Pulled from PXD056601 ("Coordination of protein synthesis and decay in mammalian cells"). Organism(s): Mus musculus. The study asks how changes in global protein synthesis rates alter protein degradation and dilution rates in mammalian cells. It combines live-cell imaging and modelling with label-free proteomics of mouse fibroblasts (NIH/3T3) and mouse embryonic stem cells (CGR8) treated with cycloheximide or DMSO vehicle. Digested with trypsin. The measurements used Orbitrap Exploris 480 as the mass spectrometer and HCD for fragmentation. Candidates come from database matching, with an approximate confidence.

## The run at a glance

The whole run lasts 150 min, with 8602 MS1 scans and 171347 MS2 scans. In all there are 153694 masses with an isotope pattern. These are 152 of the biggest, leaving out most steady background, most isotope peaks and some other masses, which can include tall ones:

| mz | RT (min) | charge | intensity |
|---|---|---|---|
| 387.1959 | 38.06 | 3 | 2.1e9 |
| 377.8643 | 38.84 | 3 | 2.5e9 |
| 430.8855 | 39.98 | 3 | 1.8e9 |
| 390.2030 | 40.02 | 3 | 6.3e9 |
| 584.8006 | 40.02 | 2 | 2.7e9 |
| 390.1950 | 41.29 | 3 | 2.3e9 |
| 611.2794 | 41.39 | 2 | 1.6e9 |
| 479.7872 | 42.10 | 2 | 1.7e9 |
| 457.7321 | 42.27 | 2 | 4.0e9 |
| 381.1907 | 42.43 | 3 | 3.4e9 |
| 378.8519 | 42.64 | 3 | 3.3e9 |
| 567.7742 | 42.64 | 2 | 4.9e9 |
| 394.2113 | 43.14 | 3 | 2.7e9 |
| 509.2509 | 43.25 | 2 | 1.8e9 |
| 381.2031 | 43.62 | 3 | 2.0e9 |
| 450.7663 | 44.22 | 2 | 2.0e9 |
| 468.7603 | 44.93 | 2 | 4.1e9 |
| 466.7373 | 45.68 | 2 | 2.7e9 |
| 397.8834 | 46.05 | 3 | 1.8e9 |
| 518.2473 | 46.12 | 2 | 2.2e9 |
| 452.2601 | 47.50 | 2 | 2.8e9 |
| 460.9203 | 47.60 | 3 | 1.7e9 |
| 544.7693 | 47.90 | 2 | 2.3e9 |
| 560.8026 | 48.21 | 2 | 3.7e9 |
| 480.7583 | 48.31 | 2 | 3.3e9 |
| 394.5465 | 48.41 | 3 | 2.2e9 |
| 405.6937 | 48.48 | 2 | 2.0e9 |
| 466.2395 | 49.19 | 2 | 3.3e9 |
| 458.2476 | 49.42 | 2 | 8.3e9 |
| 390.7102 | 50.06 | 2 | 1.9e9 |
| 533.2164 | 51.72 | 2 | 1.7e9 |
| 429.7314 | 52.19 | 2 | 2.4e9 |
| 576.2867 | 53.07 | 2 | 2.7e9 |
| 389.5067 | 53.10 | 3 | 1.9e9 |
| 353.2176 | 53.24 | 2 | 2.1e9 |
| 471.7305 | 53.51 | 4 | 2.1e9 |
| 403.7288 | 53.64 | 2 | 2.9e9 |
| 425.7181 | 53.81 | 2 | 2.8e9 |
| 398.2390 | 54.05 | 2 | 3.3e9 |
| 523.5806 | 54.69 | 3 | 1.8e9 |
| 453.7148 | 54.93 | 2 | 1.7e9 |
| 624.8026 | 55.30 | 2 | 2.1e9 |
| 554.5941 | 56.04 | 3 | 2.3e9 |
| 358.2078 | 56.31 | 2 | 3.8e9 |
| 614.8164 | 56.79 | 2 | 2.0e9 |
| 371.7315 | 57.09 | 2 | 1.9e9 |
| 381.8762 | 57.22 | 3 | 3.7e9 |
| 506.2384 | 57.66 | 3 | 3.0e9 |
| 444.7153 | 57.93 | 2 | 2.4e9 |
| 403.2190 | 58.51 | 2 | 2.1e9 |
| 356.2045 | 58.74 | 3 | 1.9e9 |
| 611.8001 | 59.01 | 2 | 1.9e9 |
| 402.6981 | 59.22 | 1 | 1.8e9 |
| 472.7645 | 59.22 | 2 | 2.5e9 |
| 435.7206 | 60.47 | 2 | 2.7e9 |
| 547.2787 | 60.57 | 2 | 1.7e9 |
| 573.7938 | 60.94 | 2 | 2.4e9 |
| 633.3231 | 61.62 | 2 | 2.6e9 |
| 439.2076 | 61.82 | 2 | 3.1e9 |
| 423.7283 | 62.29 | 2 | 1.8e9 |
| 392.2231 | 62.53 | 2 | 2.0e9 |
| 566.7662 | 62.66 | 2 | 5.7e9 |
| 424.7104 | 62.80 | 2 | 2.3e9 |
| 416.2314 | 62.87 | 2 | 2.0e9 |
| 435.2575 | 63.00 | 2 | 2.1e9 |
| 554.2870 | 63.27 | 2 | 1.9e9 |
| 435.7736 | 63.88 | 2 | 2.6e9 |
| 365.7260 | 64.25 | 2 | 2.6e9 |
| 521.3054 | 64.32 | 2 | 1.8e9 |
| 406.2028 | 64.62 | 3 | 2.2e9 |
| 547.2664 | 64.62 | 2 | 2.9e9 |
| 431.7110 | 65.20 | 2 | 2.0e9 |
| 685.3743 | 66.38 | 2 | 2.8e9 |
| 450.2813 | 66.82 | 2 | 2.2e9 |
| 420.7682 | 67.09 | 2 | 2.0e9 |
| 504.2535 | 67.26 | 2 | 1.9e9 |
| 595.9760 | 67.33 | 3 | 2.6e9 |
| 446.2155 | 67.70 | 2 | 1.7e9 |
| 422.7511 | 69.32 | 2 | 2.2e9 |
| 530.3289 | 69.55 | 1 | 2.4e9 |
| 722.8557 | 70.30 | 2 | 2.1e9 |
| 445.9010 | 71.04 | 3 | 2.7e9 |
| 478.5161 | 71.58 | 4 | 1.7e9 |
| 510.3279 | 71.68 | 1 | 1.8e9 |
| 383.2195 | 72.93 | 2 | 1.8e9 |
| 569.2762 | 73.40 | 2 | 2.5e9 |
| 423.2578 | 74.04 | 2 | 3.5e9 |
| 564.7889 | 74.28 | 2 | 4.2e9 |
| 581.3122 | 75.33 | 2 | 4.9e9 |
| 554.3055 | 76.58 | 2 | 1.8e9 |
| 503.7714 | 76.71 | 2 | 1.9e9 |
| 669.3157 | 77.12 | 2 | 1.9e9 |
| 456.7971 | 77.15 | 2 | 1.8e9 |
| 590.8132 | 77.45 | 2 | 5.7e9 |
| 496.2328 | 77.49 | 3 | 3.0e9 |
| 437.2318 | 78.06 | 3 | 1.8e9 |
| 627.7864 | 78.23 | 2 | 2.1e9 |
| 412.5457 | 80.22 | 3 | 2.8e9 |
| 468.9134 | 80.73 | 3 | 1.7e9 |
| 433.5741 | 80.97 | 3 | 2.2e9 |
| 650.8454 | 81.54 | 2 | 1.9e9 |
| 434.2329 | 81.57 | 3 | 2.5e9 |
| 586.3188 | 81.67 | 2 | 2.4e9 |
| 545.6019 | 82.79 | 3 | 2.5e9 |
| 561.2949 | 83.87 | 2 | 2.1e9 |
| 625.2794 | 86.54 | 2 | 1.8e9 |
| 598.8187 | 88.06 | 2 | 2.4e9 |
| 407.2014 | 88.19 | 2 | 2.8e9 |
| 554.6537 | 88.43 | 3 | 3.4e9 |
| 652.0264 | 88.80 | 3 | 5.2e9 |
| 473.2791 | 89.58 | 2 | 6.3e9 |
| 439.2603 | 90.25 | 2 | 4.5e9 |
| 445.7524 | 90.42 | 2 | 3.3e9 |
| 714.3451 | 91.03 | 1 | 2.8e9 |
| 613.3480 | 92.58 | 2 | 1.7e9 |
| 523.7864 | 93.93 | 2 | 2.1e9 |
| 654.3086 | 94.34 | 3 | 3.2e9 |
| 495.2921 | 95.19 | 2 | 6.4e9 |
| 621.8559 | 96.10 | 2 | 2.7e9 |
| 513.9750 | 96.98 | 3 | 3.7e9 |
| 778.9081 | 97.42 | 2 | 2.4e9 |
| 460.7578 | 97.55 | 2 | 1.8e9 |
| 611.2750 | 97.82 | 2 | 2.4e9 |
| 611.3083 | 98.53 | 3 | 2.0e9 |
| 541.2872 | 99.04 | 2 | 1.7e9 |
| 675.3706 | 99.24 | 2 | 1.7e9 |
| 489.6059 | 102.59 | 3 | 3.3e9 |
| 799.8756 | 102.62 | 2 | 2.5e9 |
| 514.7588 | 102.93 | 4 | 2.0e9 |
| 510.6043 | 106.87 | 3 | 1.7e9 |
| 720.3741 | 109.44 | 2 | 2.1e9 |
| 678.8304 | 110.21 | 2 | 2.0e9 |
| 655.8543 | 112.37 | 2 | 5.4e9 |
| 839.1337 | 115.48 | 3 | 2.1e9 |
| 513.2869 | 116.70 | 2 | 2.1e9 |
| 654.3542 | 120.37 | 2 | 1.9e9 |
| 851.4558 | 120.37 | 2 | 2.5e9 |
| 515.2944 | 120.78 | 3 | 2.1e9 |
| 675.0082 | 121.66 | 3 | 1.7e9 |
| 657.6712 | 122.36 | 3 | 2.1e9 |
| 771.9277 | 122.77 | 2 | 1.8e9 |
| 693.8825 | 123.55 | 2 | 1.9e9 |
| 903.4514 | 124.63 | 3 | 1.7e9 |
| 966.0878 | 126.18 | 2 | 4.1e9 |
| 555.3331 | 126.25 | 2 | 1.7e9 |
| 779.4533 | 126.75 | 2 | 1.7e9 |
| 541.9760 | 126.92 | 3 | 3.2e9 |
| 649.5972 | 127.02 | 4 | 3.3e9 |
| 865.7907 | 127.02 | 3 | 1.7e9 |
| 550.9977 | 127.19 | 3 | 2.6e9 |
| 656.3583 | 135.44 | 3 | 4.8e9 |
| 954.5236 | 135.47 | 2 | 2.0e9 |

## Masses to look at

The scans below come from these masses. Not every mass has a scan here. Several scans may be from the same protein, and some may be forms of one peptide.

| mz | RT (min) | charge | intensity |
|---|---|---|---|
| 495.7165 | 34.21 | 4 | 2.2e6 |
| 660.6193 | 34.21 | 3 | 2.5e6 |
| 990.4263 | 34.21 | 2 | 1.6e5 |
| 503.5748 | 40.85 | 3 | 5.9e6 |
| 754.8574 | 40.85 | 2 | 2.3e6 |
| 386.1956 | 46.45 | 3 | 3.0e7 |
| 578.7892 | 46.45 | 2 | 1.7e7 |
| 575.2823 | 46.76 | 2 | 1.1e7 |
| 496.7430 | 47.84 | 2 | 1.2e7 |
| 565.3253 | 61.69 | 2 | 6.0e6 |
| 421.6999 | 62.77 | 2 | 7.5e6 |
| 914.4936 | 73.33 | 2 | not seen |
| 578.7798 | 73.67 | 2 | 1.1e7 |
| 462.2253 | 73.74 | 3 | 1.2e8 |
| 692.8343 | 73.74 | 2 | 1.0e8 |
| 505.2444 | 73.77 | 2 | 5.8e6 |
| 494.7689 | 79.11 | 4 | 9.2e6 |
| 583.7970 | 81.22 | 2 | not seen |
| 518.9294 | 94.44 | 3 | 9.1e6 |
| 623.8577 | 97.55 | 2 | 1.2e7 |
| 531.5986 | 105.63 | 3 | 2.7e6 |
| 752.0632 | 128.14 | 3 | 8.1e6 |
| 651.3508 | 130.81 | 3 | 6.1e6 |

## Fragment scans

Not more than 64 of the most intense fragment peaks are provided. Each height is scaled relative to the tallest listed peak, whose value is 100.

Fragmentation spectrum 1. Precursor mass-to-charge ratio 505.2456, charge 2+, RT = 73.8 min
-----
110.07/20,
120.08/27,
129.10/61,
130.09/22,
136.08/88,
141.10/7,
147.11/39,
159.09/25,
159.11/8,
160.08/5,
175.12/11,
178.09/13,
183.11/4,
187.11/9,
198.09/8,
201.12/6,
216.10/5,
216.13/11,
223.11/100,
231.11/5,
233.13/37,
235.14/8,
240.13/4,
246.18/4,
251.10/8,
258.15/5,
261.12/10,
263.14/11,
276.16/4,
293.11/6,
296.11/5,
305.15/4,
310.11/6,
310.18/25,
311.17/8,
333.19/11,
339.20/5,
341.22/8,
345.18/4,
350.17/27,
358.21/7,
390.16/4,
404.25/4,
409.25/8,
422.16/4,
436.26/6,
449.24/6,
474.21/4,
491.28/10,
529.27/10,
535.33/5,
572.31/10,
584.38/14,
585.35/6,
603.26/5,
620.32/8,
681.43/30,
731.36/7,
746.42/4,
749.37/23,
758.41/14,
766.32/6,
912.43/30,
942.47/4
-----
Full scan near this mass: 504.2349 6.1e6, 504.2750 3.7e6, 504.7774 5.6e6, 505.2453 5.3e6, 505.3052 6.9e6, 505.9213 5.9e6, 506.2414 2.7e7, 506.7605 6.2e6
Ion assignments: 147.11 y1, 276.16 y2, 404.25 y3, 491.28 y4, 620.32 y5, 749.37 y6, 912.43 y7, 261.12 b2, 390.16 b3, 129.10 y1-H2O, 130.09 y1-NH3, 258.15 y2-H2O, 731.36 y6-H2O, 233.13 a2, 345.18 internal ESK, 422.16 internal YEE, 136.08 Y immonium
Proposed peptide: PYEESKEK
Estimated confidence: 99%
Source protein: Hepatoma-derived growth factor (Hdgf, P51859)

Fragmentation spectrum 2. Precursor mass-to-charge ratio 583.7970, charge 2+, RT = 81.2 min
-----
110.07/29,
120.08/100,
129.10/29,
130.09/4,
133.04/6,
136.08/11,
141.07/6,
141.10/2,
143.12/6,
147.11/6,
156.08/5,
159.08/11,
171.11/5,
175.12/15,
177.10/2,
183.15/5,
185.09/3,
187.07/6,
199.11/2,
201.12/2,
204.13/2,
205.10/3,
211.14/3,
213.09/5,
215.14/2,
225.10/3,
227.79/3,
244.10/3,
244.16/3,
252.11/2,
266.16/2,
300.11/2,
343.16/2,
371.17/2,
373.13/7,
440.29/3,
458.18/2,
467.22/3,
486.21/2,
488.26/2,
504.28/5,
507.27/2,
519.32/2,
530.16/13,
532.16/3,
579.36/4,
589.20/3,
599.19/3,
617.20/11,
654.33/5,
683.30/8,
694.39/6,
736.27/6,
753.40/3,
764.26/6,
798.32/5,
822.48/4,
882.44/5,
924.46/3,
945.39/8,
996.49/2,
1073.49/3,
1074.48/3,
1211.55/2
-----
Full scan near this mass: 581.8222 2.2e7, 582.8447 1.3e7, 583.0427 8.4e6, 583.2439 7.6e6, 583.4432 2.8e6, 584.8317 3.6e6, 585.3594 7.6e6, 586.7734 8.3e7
Ion assignments: 147.11 y1, 507.27 y4, 654.33 y5, 753.40 y6, 882.44 y7, 996.49 y8, 171.11 b2, 129.10 y1-H2O, 130.09 y1-NH3, 143.12 a2, 343.16 internal VNE, 120.08 F immonium, 133.04 C(cam) immonium
Proposed peptide: AVNEVFSC[+57.0215]IK
Estimated confidence: 99%
Source protein: F-box only protein 38 (Fbxo38, Q8BMI0)

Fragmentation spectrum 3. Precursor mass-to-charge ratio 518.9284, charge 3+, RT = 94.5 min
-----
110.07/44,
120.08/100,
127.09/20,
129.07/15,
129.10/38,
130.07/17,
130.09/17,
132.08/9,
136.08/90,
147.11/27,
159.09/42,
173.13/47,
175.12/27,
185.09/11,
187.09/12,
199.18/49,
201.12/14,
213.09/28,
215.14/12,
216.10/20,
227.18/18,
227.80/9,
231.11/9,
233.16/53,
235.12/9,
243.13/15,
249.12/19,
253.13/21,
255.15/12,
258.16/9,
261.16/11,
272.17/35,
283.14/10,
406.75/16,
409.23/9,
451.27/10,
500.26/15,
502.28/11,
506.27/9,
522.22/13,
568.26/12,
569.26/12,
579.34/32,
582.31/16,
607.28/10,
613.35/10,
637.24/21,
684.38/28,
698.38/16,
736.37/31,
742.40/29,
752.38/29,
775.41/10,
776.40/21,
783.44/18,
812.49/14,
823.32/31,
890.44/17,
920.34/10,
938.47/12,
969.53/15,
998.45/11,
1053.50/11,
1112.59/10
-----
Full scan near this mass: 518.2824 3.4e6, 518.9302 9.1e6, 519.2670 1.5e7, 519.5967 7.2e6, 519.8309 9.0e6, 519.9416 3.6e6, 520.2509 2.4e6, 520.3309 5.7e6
Ion assignments: 175.12 y1, 272.17 y2, 409.23 y3, 579.34 y5, 742.40 y6, 1112.59 y9, 255.15 y2-NH3, 569.26 internal PDVEQ, 110.07 H immonium, 136.08 Y immonium
Proposed peptide: MPDVEQLYGLHPR
Estimated confidence: 99%
Source protein: F-box only protein 38 (Fbxo38, Q8BMI0)

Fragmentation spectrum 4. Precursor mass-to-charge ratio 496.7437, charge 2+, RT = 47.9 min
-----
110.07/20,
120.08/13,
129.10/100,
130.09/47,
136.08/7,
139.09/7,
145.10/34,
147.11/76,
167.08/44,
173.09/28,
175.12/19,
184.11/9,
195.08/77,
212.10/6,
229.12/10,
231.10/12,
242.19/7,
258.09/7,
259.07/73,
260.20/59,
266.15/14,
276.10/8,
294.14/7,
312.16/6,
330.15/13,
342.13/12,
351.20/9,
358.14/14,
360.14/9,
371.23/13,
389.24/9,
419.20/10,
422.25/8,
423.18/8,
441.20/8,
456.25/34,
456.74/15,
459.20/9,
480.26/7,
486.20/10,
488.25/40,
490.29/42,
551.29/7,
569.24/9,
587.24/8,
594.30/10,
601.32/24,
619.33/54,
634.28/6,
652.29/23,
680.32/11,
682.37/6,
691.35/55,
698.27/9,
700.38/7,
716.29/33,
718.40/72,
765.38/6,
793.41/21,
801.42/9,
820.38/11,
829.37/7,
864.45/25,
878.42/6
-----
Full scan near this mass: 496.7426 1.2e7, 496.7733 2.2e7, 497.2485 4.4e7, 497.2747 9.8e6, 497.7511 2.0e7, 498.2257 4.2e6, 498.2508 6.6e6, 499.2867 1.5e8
Ion assignments: 175.12 y1, 480.26 y4, 594.30 y5, 691.35 y6, 173.09 b2, 145.10 a2, 120.08 F immonium
Proposed peptide: TAEPNSFAR
Estimated confidence: 90%
Source protein: F-box only protein 38 (Fbxo38, Q8BMI0)
Likely interfering peptide: QM[+15.9949]VETELK (2+, m/z 497.25): 147.11 y1, 260.20 y2, 276.10 b2, 389.24 y3, 490.29 y4, 619.33 y5, 718.40 y6

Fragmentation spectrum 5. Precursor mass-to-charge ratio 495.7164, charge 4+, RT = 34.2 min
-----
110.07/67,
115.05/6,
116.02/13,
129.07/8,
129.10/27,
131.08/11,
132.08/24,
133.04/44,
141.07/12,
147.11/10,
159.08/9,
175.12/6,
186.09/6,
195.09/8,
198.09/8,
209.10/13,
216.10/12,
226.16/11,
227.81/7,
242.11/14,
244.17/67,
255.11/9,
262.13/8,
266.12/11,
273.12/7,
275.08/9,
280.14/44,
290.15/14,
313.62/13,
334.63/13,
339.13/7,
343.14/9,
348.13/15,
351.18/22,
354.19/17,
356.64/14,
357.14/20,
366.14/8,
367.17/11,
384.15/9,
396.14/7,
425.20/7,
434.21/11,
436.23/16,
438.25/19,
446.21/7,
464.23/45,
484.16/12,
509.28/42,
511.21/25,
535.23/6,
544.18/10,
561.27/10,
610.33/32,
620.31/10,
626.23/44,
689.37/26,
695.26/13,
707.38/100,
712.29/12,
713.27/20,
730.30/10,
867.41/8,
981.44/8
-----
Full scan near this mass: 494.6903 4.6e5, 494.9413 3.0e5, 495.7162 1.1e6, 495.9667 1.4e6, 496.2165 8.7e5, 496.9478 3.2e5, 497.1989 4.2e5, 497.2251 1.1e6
Ion assignments: 147.11 y1, 244.17 y2, 438.25 y4, 509.28 y5, 610.33 y6, 707.38 y7, 354.19 y7++, 867.41 y8, 434.21 y8++, 280.14 b3, 351.18 b4, 511.21 b5, 626.23 b6, 313.62 b6++, 713.27 b7, 357.14 b7++, 129.10 y1-H2O, 226.16 y2-H2O, 689.37 y7-H2O, 425.20 y8-H2O++, 262.13 b3-H2O, 695.26 b7-H2O, 348.13 b7-H2O++, 129.07 internal AG, 131.08 internal GT-CO, 141.07 internal GT-H2O, 159.08 internal GT, 186.09 internal QG, 195.09 internal GH, 198.09 internal SQ-H2O, 209.10 internal AH, 216.10 internal SQ, 255.11 internal SQG-H2O, 266.12 internal AGH, 273.12 internal SQG, 275.08 internal NC[+57.0215], 367.17 internal TAGH, 464.23 internal PTAGH, 484.16 internal HAC[+57.0215]D, 110.07 H immonium, 133.04 C(cam) immonium
Proposed peptide: AAHAC[+57.0215]DSQGTNC[+57.0215]PTAGHPK
Estimated confidence: 99%
Source protein: Ubiquitin carboxyl-terminal hydrolase 36 (Usp36, B1AQJ2)

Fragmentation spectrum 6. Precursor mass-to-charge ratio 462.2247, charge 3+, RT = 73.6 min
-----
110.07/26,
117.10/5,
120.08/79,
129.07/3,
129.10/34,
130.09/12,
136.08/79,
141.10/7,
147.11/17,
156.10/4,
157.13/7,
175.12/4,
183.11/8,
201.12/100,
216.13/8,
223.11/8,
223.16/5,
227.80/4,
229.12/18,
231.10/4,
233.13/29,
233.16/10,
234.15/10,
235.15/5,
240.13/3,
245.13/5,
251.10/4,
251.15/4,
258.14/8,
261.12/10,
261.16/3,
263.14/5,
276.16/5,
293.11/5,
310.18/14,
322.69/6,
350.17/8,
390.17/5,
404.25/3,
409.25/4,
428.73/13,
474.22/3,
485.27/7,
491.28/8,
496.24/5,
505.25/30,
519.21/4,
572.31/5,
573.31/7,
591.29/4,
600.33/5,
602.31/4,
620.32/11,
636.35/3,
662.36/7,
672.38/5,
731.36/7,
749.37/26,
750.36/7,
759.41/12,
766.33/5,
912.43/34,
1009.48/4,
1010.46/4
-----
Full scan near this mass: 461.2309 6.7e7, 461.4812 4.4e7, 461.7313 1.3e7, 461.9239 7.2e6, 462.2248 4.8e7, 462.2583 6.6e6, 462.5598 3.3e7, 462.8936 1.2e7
Compared with scan 1, this peptide measures about 375.18 Da heavier. The peaks in common include that scan's y1, y2, y3, y4, y5, y6 and y7.
Ion assignments: 147.11 y1, 276.16 y2, 404.25 y3, 491.28 y4, 620.32 y5, 749.37 y6, 912.43 y7, 1009.48 y8, 505.25 y8++, 229.12 b2, 129.10 y1-H2O, 130.09 y1-NH3, 258.14 y2-H2O, 602.31 y5-H2O, 731.36 y6-H2O, 496.24 y8-H2O++, 201.12 a2, 216.13 internal SK, 233.13 internal PY-CO, 233.16 internal LF-CO, 245.13 internal FP, 261.12 internal PY, 261.16 internal LF, 293.11 internal YE, 390.17 internal PYE, 474.22 internal EESK, 519.21 internal PYEE, 120.08 F immonium, 136.08 Y immonium
Proposed peptide: DLFPYEESKEK
Estimated confidence: 99%
Source protein: Hepatoma-derived growth factor (Hdgf, P51859)

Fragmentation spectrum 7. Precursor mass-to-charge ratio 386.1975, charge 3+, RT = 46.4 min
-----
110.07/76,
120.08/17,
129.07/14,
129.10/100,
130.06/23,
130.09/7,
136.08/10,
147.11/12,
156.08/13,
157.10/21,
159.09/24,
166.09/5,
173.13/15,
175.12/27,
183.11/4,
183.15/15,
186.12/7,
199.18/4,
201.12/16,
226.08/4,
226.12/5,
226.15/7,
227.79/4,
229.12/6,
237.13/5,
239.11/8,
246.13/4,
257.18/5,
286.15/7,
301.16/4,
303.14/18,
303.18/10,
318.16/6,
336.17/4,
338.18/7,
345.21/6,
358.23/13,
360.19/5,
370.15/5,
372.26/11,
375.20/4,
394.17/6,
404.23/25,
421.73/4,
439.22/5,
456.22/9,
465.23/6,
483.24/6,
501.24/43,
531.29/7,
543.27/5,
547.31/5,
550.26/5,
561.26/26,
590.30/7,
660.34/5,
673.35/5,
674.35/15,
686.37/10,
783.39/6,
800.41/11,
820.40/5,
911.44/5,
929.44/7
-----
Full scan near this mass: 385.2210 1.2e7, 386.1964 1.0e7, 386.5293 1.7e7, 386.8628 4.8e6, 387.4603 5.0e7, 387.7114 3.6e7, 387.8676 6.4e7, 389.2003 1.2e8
Ion assignments: 175.12 y1, 550.26 y4, 800.41 y6, 929.44 y7, 465.23 y7++, 783.39 y6-NH3, 911.44 y7-H2O, 456.22 y7-H2O++, 110.07 H immonium
Proposed peptide: NLEHLEM[+15.9949]VR
Estimated confidence: 95%
Source protein: F-box only protein 38 (Fbxo38, Q8BMI0)

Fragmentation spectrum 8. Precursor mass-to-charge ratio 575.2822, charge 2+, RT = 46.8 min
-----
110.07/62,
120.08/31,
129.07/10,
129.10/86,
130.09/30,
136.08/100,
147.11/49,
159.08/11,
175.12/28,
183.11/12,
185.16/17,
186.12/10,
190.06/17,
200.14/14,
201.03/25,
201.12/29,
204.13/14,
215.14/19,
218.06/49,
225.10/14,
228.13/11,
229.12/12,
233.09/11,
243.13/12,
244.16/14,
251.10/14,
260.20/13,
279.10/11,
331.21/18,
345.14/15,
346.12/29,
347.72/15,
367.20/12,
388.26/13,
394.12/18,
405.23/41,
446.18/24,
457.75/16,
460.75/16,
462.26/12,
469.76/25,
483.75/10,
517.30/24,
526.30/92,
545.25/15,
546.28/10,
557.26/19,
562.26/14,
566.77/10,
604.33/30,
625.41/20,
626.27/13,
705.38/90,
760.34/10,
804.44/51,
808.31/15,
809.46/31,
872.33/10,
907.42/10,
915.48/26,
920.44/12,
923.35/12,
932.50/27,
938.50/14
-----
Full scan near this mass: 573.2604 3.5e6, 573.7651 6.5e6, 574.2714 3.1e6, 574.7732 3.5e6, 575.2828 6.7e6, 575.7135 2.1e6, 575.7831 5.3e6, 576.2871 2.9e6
Ion assignments: 147.11 y1, 260.20 y2, 388.26 y3, 517.30 y4, 604.33 y5, 705.38 y6, 804.44 y7, 932.50 y8, 218.06 b2, 346.12 b3, 129.10 y1-H2O, 130.09 y1-NH3, 915.48 y8-NH3, 457.75 y8-H2O++, 190.06 a2, 566.77 precursor-NH3++, 345.14 internal SEQ, 446.18 internal TSEQ
Proposed peptide: GC[+57.0215]QVTSEQIK
Estimated confidence: 99%
Source protein: F-box only protein 38 (Fbxo38, Q8BMI0)

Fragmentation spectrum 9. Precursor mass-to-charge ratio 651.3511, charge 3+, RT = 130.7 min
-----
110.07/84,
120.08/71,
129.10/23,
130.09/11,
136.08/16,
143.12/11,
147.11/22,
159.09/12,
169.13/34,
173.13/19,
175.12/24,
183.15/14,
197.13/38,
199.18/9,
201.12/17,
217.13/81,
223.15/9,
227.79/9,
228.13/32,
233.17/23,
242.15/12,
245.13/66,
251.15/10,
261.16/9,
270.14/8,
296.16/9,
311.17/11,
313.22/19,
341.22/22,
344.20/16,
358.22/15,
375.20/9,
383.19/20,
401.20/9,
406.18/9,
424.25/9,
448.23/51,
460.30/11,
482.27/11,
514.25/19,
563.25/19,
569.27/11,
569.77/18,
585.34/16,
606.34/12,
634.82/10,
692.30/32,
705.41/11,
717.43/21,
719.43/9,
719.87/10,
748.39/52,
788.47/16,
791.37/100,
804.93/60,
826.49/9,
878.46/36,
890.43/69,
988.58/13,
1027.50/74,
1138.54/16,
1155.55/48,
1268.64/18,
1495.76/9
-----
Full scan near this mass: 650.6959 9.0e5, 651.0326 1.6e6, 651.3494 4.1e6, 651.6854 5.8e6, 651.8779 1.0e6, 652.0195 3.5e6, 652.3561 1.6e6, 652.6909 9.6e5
Ion assignments: 175.12 y1, 448.23 y3, 563.25 y4, 692.30 y5, 791.37 y6, 890.43 y7, 1027.50 y8, 514.25 y8++, 1155.55 y9, 1268.64 y10, 634.82 y10++, 719.87 y12++, 1495.76 y13, 748.39 y13++, 804.93 y14++, 878.46 y15++, 197.13 b2, 344.20 b3, 1138.54 y9-NH3, 569.27 y9-H2O++, 569.77 y9-NH3++, 169.13 a2, 217.13 internal PF-CO, 228.13 internal LGG, 233.17 internal FL-CO, 242.15 internal IQ, 245.13 internal PF, 261.16 internal FL, 341.22 internal LGGL, 375.20 internal FLGG, 585.34 internal PFLGGL, 110.07 H immonium, 120.08 F immonium, 159.09 W immonium
Proposed peptide: VPFLGGLIQHVVEDSWR
Estimated confidence: 99%
Source protein: F-box only protein 38 (Fbxo38, Q8BMI0)

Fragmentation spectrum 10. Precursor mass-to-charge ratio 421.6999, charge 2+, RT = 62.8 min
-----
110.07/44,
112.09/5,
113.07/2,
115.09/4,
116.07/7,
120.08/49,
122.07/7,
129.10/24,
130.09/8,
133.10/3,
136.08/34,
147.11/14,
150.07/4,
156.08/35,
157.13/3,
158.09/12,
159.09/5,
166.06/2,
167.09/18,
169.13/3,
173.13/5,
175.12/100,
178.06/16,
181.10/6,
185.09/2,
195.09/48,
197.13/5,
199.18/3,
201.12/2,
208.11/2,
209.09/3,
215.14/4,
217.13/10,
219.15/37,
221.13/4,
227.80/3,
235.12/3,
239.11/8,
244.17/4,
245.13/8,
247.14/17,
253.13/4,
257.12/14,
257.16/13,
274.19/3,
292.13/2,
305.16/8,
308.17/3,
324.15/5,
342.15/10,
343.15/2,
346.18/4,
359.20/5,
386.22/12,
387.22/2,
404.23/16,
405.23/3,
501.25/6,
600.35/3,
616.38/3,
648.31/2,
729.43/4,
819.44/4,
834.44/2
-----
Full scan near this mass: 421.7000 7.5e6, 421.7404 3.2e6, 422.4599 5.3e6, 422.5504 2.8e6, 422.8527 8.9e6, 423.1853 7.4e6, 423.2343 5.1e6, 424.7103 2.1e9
Ion assignments: 156.08 y1, 257.12 y2, 501.25 y4, 648.31 y5, 195.09 b2, 342.15 b3, 239.11 y2-H2O, 324.15 b3-H2O, 167.09 a2, 346.18 internal PFT, 110.07 H immonium, 120.08 F immonium
Proposed peptide: GHFPFTH
Estimated confidence: 80%
Source protein: Adapter molecule crk (Crk, Q64010), if the peptide is right

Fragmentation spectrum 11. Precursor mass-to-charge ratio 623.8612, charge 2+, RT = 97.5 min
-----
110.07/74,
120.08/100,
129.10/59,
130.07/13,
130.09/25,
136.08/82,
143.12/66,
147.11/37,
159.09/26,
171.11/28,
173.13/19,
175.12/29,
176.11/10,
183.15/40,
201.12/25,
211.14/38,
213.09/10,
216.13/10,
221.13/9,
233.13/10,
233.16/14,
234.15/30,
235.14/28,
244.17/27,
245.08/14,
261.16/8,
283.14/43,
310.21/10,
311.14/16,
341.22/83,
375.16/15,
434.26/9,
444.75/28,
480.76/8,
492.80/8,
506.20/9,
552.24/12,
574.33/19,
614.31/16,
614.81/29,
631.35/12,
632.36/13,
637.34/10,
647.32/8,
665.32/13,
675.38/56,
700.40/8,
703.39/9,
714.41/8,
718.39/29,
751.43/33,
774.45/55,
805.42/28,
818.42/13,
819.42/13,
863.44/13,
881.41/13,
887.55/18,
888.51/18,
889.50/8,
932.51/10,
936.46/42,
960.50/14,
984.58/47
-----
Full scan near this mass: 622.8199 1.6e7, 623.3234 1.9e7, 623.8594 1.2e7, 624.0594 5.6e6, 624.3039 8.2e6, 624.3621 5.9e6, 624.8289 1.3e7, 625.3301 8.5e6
Ion assignments: 175.12 y1, 574.33 y6, 675.38 y7, 774.45 y8, 984.58 y10, 492.80 y10++, 235.14 a2, 310.21 internal VPL, 136.08 Y immonium
Proposed peptide: YVPLVTGLASAR
Estimated confidence: 99%
Source protein: F-box only protein 38 (Fbxo38, Q8BMI0)

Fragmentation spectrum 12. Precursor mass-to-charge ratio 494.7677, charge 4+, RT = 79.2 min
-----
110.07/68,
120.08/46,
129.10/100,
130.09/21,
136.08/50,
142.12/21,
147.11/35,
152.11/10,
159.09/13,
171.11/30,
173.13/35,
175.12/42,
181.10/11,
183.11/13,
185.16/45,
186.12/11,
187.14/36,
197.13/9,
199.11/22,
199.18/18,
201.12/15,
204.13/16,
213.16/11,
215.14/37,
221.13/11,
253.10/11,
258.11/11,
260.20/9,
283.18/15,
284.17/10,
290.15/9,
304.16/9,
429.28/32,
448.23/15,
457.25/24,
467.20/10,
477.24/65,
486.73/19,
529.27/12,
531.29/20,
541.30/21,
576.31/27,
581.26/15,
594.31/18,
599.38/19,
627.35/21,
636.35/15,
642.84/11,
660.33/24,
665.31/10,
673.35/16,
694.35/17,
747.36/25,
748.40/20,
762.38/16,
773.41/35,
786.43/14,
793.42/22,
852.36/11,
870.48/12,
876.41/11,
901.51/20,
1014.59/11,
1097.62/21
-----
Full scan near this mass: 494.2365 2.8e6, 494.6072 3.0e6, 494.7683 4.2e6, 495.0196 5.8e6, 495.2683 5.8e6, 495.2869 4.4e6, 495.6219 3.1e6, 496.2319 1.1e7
Ion assignments: 147.11 y1, 429.28 y4, 673.35 y6, 786.43 y7, 1097.62 y10, 215.14 b2, 748.40 b7, 129.10 y1-H2O, 130.09 y1-NH3, 541.30 y5-NH3, 773.41 y14-H2O++, 197.13 b2-H2O, 187.14 a2, 283.18 internal PGK, 467.20 internal PTHM, 665.31 internal PTPTHM, 110.07 H immonium
Proposed peptide: LTPTPTHMPTILDEPGKK
Estimated confidence: 90%
Source protein: Ubiquitin carboxyl-terminal hydrolase 36 (Usp36, B1AQJ2)

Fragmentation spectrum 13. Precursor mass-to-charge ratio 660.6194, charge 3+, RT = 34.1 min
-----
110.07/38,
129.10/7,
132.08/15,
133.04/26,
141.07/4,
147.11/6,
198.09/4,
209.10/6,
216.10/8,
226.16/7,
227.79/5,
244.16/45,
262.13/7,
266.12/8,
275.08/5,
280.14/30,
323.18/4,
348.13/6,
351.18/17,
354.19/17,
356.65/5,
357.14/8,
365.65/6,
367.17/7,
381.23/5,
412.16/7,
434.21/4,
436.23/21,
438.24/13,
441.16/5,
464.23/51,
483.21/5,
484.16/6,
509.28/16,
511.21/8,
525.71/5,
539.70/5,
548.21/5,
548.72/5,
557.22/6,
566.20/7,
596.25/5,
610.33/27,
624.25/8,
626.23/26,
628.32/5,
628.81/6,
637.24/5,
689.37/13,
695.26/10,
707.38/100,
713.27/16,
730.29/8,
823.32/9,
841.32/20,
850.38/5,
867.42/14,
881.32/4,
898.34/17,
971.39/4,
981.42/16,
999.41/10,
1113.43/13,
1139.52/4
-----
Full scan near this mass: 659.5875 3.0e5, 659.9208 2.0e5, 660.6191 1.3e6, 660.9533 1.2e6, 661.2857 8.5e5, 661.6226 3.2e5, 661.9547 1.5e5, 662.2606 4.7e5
Same neutral mass as scan 5, in a different charge state and at about the same time. The peaks in common include that scan's y2, y4, y5, y6, y7, y7++, y8 and y8++.
Ion assignments: 147.11 y1, 244.16 y2, 381.23 y3, 438.24 y4, 509.28 y5, 610.33 y6, 707.38 y7, 354.19 y7++, 867.42 y8, 434.21 y8++, 1139.52 y11, 280.14 b3, 351.18 b4, 511.21 b5, 626.23 b6, 713.27 b7, 357.14 b7++, 841.32 b8, 898.34 b9, 999.41 b10, 1113.43 b11, 557.22 b11++, 637.24 b12++, 129.10 y1-H2O, 226.16 y2-H2O, 689.37 y7-H2O, 850.38 y8-NH3, 262.13 b3-H2O, 695.26 b7-H2O, 348.13 b7-H2O++, 823.32 b8-H2O, 412.16 b8-H2O++, 881.32 b9-NH3, 441.16 b9-NH3++, 548.21 b11-H2O++, 323.18 a4, 483.21 a5, 198.09 internal SQ-H2O, 209.10 internal AH, 216.10 internal SQ, 266.12 internal AGH, 275.08 internal NC[+57.0215], 367.17 internal TAGH, 464.23 internal PTAGH, 484.16 internal HAC[+57.0215]D, 110.07 H immonium, 133.04 C(cam) immonium
Proposed peptide: AAHAC[+57.0215]DSQGTNC[+57.0215]PTAGHPK
Estimated confidence: 99%
Source protein: Ubiquitin carboxyl-terminal hydrolase 36 (Usp36, B1AQJ2)

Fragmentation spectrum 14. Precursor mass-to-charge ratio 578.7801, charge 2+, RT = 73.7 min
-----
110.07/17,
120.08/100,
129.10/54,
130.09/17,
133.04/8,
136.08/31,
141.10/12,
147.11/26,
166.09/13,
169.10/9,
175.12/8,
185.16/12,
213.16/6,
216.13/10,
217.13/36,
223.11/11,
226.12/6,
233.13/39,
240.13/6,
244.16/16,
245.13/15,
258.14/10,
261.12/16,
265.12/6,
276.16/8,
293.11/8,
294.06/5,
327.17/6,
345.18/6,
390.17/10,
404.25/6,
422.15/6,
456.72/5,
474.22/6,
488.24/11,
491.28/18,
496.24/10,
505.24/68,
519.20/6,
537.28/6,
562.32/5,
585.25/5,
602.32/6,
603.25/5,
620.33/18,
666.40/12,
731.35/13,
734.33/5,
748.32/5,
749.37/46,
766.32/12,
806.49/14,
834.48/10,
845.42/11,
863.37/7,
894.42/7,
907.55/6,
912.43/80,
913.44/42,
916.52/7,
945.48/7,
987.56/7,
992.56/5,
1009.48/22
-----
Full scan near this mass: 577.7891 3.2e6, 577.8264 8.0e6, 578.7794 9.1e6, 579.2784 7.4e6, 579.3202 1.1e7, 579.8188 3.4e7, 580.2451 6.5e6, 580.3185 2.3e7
Relative to scan 1, this peptide measures about 147.07 Da heavier. The peaks in common include that scan's y1, y2, y3, y4, y5, y6 and y7.
Ion assignments: 147.11 y1, 276.16 y2, 404.25 y3, 491.28 y4, 620.33 y5, 749.37 y6, 912.43 y7, 456.72 y7++, 1009.48 y8, 505.24 y8++, 245.13 b2, 129.10 y1-H2O, 130.09 y1-NH3, 258.14 y2-H2O, 602.32 y5-H2O, 731.35 y6-H2O, 894.42 y7-H2O, 496.24 y8-H2O++, 217.13 a2, 216.13 internal SK, 233.13 internal PY-CO, 261.12 internal PY, 265.12 internal YE-CO, 293.11 internal YE, 327.17 internal ESK-H2O, 345.18 internal ESK, 390.17 internal PYE, 422.15 internal YEE, 474.22 internal EESK, 734.33 internal PYEESK, 120.08 F immonium, 136.08 Y immonium
Proposed peptide: FPYEESKEK
Estimated confidence: 99%
Source protein: Hepatoma-derived growth factor (Hdgf, P51859)

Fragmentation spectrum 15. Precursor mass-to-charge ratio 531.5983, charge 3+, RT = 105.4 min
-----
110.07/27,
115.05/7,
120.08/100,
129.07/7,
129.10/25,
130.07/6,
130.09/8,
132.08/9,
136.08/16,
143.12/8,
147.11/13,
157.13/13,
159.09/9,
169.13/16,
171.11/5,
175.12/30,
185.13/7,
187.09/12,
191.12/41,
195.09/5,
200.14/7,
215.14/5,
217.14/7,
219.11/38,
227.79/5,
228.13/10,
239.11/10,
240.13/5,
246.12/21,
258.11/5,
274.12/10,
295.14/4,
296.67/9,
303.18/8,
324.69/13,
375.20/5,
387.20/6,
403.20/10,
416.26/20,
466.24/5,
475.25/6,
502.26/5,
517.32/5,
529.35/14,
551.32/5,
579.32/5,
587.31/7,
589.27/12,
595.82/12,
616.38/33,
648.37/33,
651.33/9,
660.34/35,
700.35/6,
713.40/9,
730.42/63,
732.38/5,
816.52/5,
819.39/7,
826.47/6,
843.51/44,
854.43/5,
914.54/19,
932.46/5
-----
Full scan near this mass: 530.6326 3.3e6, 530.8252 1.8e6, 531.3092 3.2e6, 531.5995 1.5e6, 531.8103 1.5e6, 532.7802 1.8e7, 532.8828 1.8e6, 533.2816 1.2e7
Ion assignments: 175.12 y1, 296.67 y4++, 475.25 y7++, 595.82 y9++, 660.34 y10++, 274.12 b2, 932.46 y7-NH3, 466.24 y7-H2O++, 587.31 y9-NH3++, 651.33 y10-H2O++, 246.12 a2, 120.08 F immonium, 159.09 W immonium
Proposed peptide: SWEQLLEDNRFR
Estimated confidence: 90%
Source protein: tRNA (34-2'-O)-methyltransferase regulator WDR6 (Wdr6, Q99ME2)
Likely interfering peptide: FALNSLLQR (2+, m/z 531.31): 219.11 b2, 303.18 y2, 416.26 y3, 529.35 y4, 616.38 y5, 730.42 y6, 843.51 y7, 914.54 y8

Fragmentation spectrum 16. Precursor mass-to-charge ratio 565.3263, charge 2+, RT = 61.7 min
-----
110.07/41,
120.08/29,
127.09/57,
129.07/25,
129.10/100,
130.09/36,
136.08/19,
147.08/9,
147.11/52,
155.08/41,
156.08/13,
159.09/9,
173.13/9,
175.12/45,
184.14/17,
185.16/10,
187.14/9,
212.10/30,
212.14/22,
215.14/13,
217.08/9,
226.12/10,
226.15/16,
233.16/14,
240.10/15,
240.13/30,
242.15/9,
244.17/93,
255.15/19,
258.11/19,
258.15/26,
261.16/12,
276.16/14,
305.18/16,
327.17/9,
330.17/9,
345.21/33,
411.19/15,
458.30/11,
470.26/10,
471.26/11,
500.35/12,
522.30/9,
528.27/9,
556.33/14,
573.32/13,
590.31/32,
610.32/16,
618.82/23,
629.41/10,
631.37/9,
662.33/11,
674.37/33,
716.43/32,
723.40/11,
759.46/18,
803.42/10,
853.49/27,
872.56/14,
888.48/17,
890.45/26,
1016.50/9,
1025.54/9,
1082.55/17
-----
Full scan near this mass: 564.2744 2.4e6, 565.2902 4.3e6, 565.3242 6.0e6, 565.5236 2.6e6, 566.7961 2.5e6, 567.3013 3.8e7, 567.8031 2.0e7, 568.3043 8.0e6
Ion assignments: 147.11 y1, 276.16 y2, 631.37 y5, 759.46 y6, 872.56 y7, 258.11 b2, 129.10 y1-H2O, 130.09 y1-NH3, 258.15 y2-H2O, 240.10 b2-H2O, 610.32 b5-H2O, 723.40 b6-H2O, 556.33 precursor-H2O++
Proposed peptide: EQIKELIEK
Estimated confidence: 99%
Source protein: TSC22 domain family protein 1 (Tsc22d1, P62500)

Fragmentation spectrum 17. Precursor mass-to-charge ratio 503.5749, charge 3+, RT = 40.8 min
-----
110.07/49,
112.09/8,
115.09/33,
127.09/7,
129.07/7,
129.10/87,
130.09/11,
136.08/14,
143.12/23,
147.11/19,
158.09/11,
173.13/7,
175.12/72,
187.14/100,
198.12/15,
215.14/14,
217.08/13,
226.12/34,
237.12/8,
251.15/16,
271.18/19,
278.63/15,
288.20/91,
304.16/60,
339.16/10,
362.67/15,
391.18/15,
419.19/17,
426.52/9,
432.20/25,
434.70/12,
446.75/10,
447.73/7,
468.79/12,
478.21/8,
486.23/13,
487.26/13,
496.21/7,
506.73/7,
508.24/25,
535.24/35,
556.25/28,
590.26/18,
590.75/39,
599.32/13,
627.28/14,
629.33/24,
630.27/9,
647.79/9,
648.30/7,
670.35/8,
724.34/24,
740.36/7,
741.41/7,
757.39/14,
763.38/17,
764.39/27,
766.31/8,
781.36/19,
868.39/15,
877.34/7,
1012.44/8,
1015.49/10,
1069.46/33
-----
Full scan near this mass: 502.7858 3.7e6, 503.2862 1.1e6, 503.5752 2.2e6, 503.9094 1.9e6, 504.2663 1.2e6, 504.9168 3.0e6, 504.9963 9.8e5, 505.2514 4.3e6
Ion assignments: 175.12 y1, 304.16 y2, 419.19 y3, 556.25 y4, 278.63 y4++, 627.28 y5, 724.34 y6, 362.67 y6++, 781.36 y7, 391.18 y7++, 868.39 y8, 434.70 y8++, 478.21 y9++, 1012.44 y10, 506.73 y10++, 1069.46 y11, 535.24 y11++, 647.79 y13++, 432.20 y13+++, 215.14 b2, 158.09 y1-NH3, 590.26 y12-H2O++, 590.75 y12-NH3++, 187.14 a2, 198.12 internal PQ-CO, 226.12 internal PQ, 110.07 H immonium, 112.09 R-NH3 immonium
Proposed peptide: TLPQGGSSGPAHDER
Estimated confidence: 99%
Source protein: F-box only protein 38 (Fbxo38, Q8BMI0)

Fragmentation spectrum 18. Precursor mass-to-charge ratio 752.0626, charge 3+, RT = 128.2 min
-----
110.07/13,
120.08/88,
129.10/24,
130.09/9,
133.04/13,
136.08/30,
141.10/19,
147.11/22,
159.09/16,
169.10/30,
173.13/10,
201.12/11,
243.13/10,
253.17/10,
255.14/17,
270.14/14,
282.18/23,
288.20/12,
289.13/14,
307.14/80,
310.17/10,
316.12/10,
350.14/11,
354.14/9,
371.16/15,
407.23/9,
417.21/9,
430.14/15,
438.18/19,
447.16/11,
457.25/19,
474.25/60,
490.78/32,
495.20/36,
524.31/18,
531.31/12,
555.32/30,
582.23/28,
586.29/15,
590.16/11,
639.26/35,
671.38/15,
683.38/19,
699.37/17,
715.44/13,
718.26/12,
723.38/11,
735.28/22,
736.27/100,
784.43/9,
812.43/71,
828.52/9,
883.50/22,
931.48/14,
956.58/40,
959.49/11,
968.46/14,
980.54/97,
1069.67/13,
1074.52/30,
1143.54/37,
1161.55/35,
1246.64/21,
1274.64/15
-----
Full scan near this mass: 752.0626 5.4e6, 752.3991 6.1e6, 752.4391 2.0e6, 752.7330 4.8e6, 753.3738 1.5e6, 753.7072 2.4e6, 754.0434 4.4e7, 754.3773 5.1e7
Ion assignments: 147.11 y1, 310.17 y2, 457.25 y3, 586.29 y4, 699.37 y5, 883.50 y7, 980.54 y8, 490.78 y8++, 555.32 b5, 683.38 b6, 812.43 b7, 959.49 b8, 1074.52 b9, 1161.55 b10, 1274.64 b11, 129.10 y1-H2O, 130.09 y1-NH3, 253.17 b2-NH3, 1143.54 b10-H2O, 784.43 a7, 1246.64 a11, 141.10 internal PA-CO, 169.10 internal PA, 173.13 internal SL-CO, 201.12 internal SL, 243.13 internal LE, 282.18 internal LPA, 350.14 internal FDS, 524.31 internal PALLE, 671.38 internal PALLEF, 120.08 F immonium, 136.08 Y immonium
Proposed peptide: LRIGDQEFDSLPALLEFYK
Estimated confidence: 99%
Source protein: Adapter molecule crk (Crk, Q64010)

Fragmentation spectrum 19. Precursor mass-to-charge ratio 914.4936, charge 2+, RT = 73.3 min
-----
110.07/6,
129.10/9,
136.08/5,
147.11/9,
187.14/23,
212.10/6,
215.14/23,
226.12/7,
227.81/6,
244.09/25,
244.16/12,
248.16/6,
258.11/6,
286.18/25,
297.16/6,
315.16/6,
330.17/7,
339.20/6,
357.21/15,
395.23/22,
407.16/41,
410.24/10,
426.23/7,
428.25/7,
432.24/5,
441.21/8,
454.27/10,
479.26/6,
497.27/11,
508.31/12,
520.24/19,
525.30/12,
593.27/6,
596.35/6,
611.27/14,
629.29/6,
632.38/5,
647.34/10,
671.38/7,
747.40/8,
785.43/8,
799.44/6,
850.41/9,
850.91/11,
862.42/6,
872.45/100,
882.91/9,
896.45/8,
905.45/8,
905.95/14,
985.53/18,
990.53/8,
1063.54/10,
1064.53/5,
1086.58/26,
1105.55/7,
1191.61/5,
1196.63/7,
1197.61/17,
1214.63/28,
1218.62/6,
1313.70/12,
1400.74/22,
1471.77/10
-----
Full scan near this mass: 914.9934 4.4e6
Ion assignments: 147.11 y1, 244.16 y2, 432.24 y4, 647.34 y6, 872.45 y8, 985.53 y9, 1086.58 y10, 1214.63 y11, 1313.70 y12, 1400.74 y13, 1471.77 y14, 215.14 b2, 286.18 b3, 357.21 b4, 428.25 b5, 129.10 y1-H2O, 1196.63 y11-H2O, 1197.61 y11-NH3, 339.20 b4-H2O, 410.24 b5-H2O, 497.27 b6-H2O, 187.14 a2, 226.12 internal PQ, 297.16 internal SVQ-H2O, 315.16 internal SVQ, 426.23 internal LPQS, 441.21 internal PQSQ, 629.29 internal PQSQST
Proposed peptide: TIAAASVQTLPQSQSTPK
Estimated confidence: 99%
Source protein: POU domain, class 2, transcription factor 1 (Pou2f1, P25425)

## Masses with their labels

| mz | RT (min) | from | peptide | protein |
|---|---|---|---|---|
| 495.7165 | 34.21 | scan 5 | AAHAC[+57.0215]DSQGTNC[+57.0215]PTAGHPK | Usp36 |
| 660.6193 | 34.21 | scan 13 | AAHAC[+57.0215]DSQGTNC[+57.0215]PTAGHPK | Usp36 |
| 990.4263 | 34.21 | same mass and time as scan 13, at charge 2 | AAHAC[+57.0215]DSQGTNC[+57.0215]PTAGHPK | Usp36 |
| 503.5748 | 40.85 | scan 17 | TLPQGGSSGPAHDER | Fbxo38 |
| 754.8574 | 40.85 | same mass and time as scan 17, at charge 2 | TLPQGGSSGPAHDER | Fbxo38 |
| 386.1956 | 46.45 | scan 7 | NLEHLEM[+15.9949]VR | Fbxo38 |
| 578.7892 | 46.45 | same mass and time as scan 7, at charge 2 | NLEHLEM[+15.9949]VR | Fbxo38 |
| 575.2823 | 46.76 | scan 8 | GC[+57.0215]QVTSEQIK | Fbxo38 |
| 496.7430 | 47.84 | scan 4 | TAEPNSFAR | Fbxo38 |
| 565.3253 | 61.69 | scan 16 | EQIKELIEK | Tsc22d1 |
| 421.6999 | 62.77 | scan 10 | GHFPFTH (uncertain) | Crk, if the peptide is right |
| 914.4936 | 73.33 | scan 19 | TIAAASVQTLPQSQSTPK | Pou2f1 |
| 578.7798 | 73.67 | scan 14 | FPYEESKEK | Hdgf |
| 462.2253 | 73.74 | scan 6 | DLFPYEESKEK | Hdgf |
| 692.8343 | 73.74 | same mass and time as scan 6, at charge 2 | DLFPYEESKEK | Hdgf |
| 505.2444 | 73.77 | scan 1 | PYEESKEK | Hdgf |
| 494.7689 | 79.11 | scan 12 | LTPTPTHMPTILDEPGKK | Usp36 |
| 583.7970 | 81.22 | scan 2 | AVNEVFSC[+57.0215]IK | Fbxo38 |
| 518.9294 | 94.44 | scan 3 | MPDVEQLYGLHPR | Fbxo38 |
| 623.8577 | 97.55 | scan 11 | YVPLVTGLASAR | Fbxo38 |
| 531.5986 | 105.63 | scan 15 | SWEQLLEDNRFR | Wdr6 |
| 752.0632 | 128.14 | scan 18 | LRIGDQEFDSLPALLEFYK | Crk |
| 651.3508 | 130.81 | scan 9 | VPFLGGLIQHVVEDSWR | Fbxo38 |

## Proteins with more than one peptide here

- Scans 1, 6 and 14: 3 peptides of Hepatoma-derived growth factor (Hdgf, P51859). These scans cover residues 62-72 of its 237 residues.
- Scans 2, 3, 4, 7, 8, 9, 11 and 17: 8 peptides of F-box only protein 38 (Fbxo38, Q8BMI0). These scans cover residues 101-113, 251-288, 394-403, 675-684, 825-839 and 1119-1127 of its 1194 residues.
- Scans 5, 12 and 13: 2 peptides of Ubiquitin carboxyl-terminal hydrolase 36 (Usp36, B1AQJ2). These scans cover residues 517-534 and 630-648 of its 1098 residues.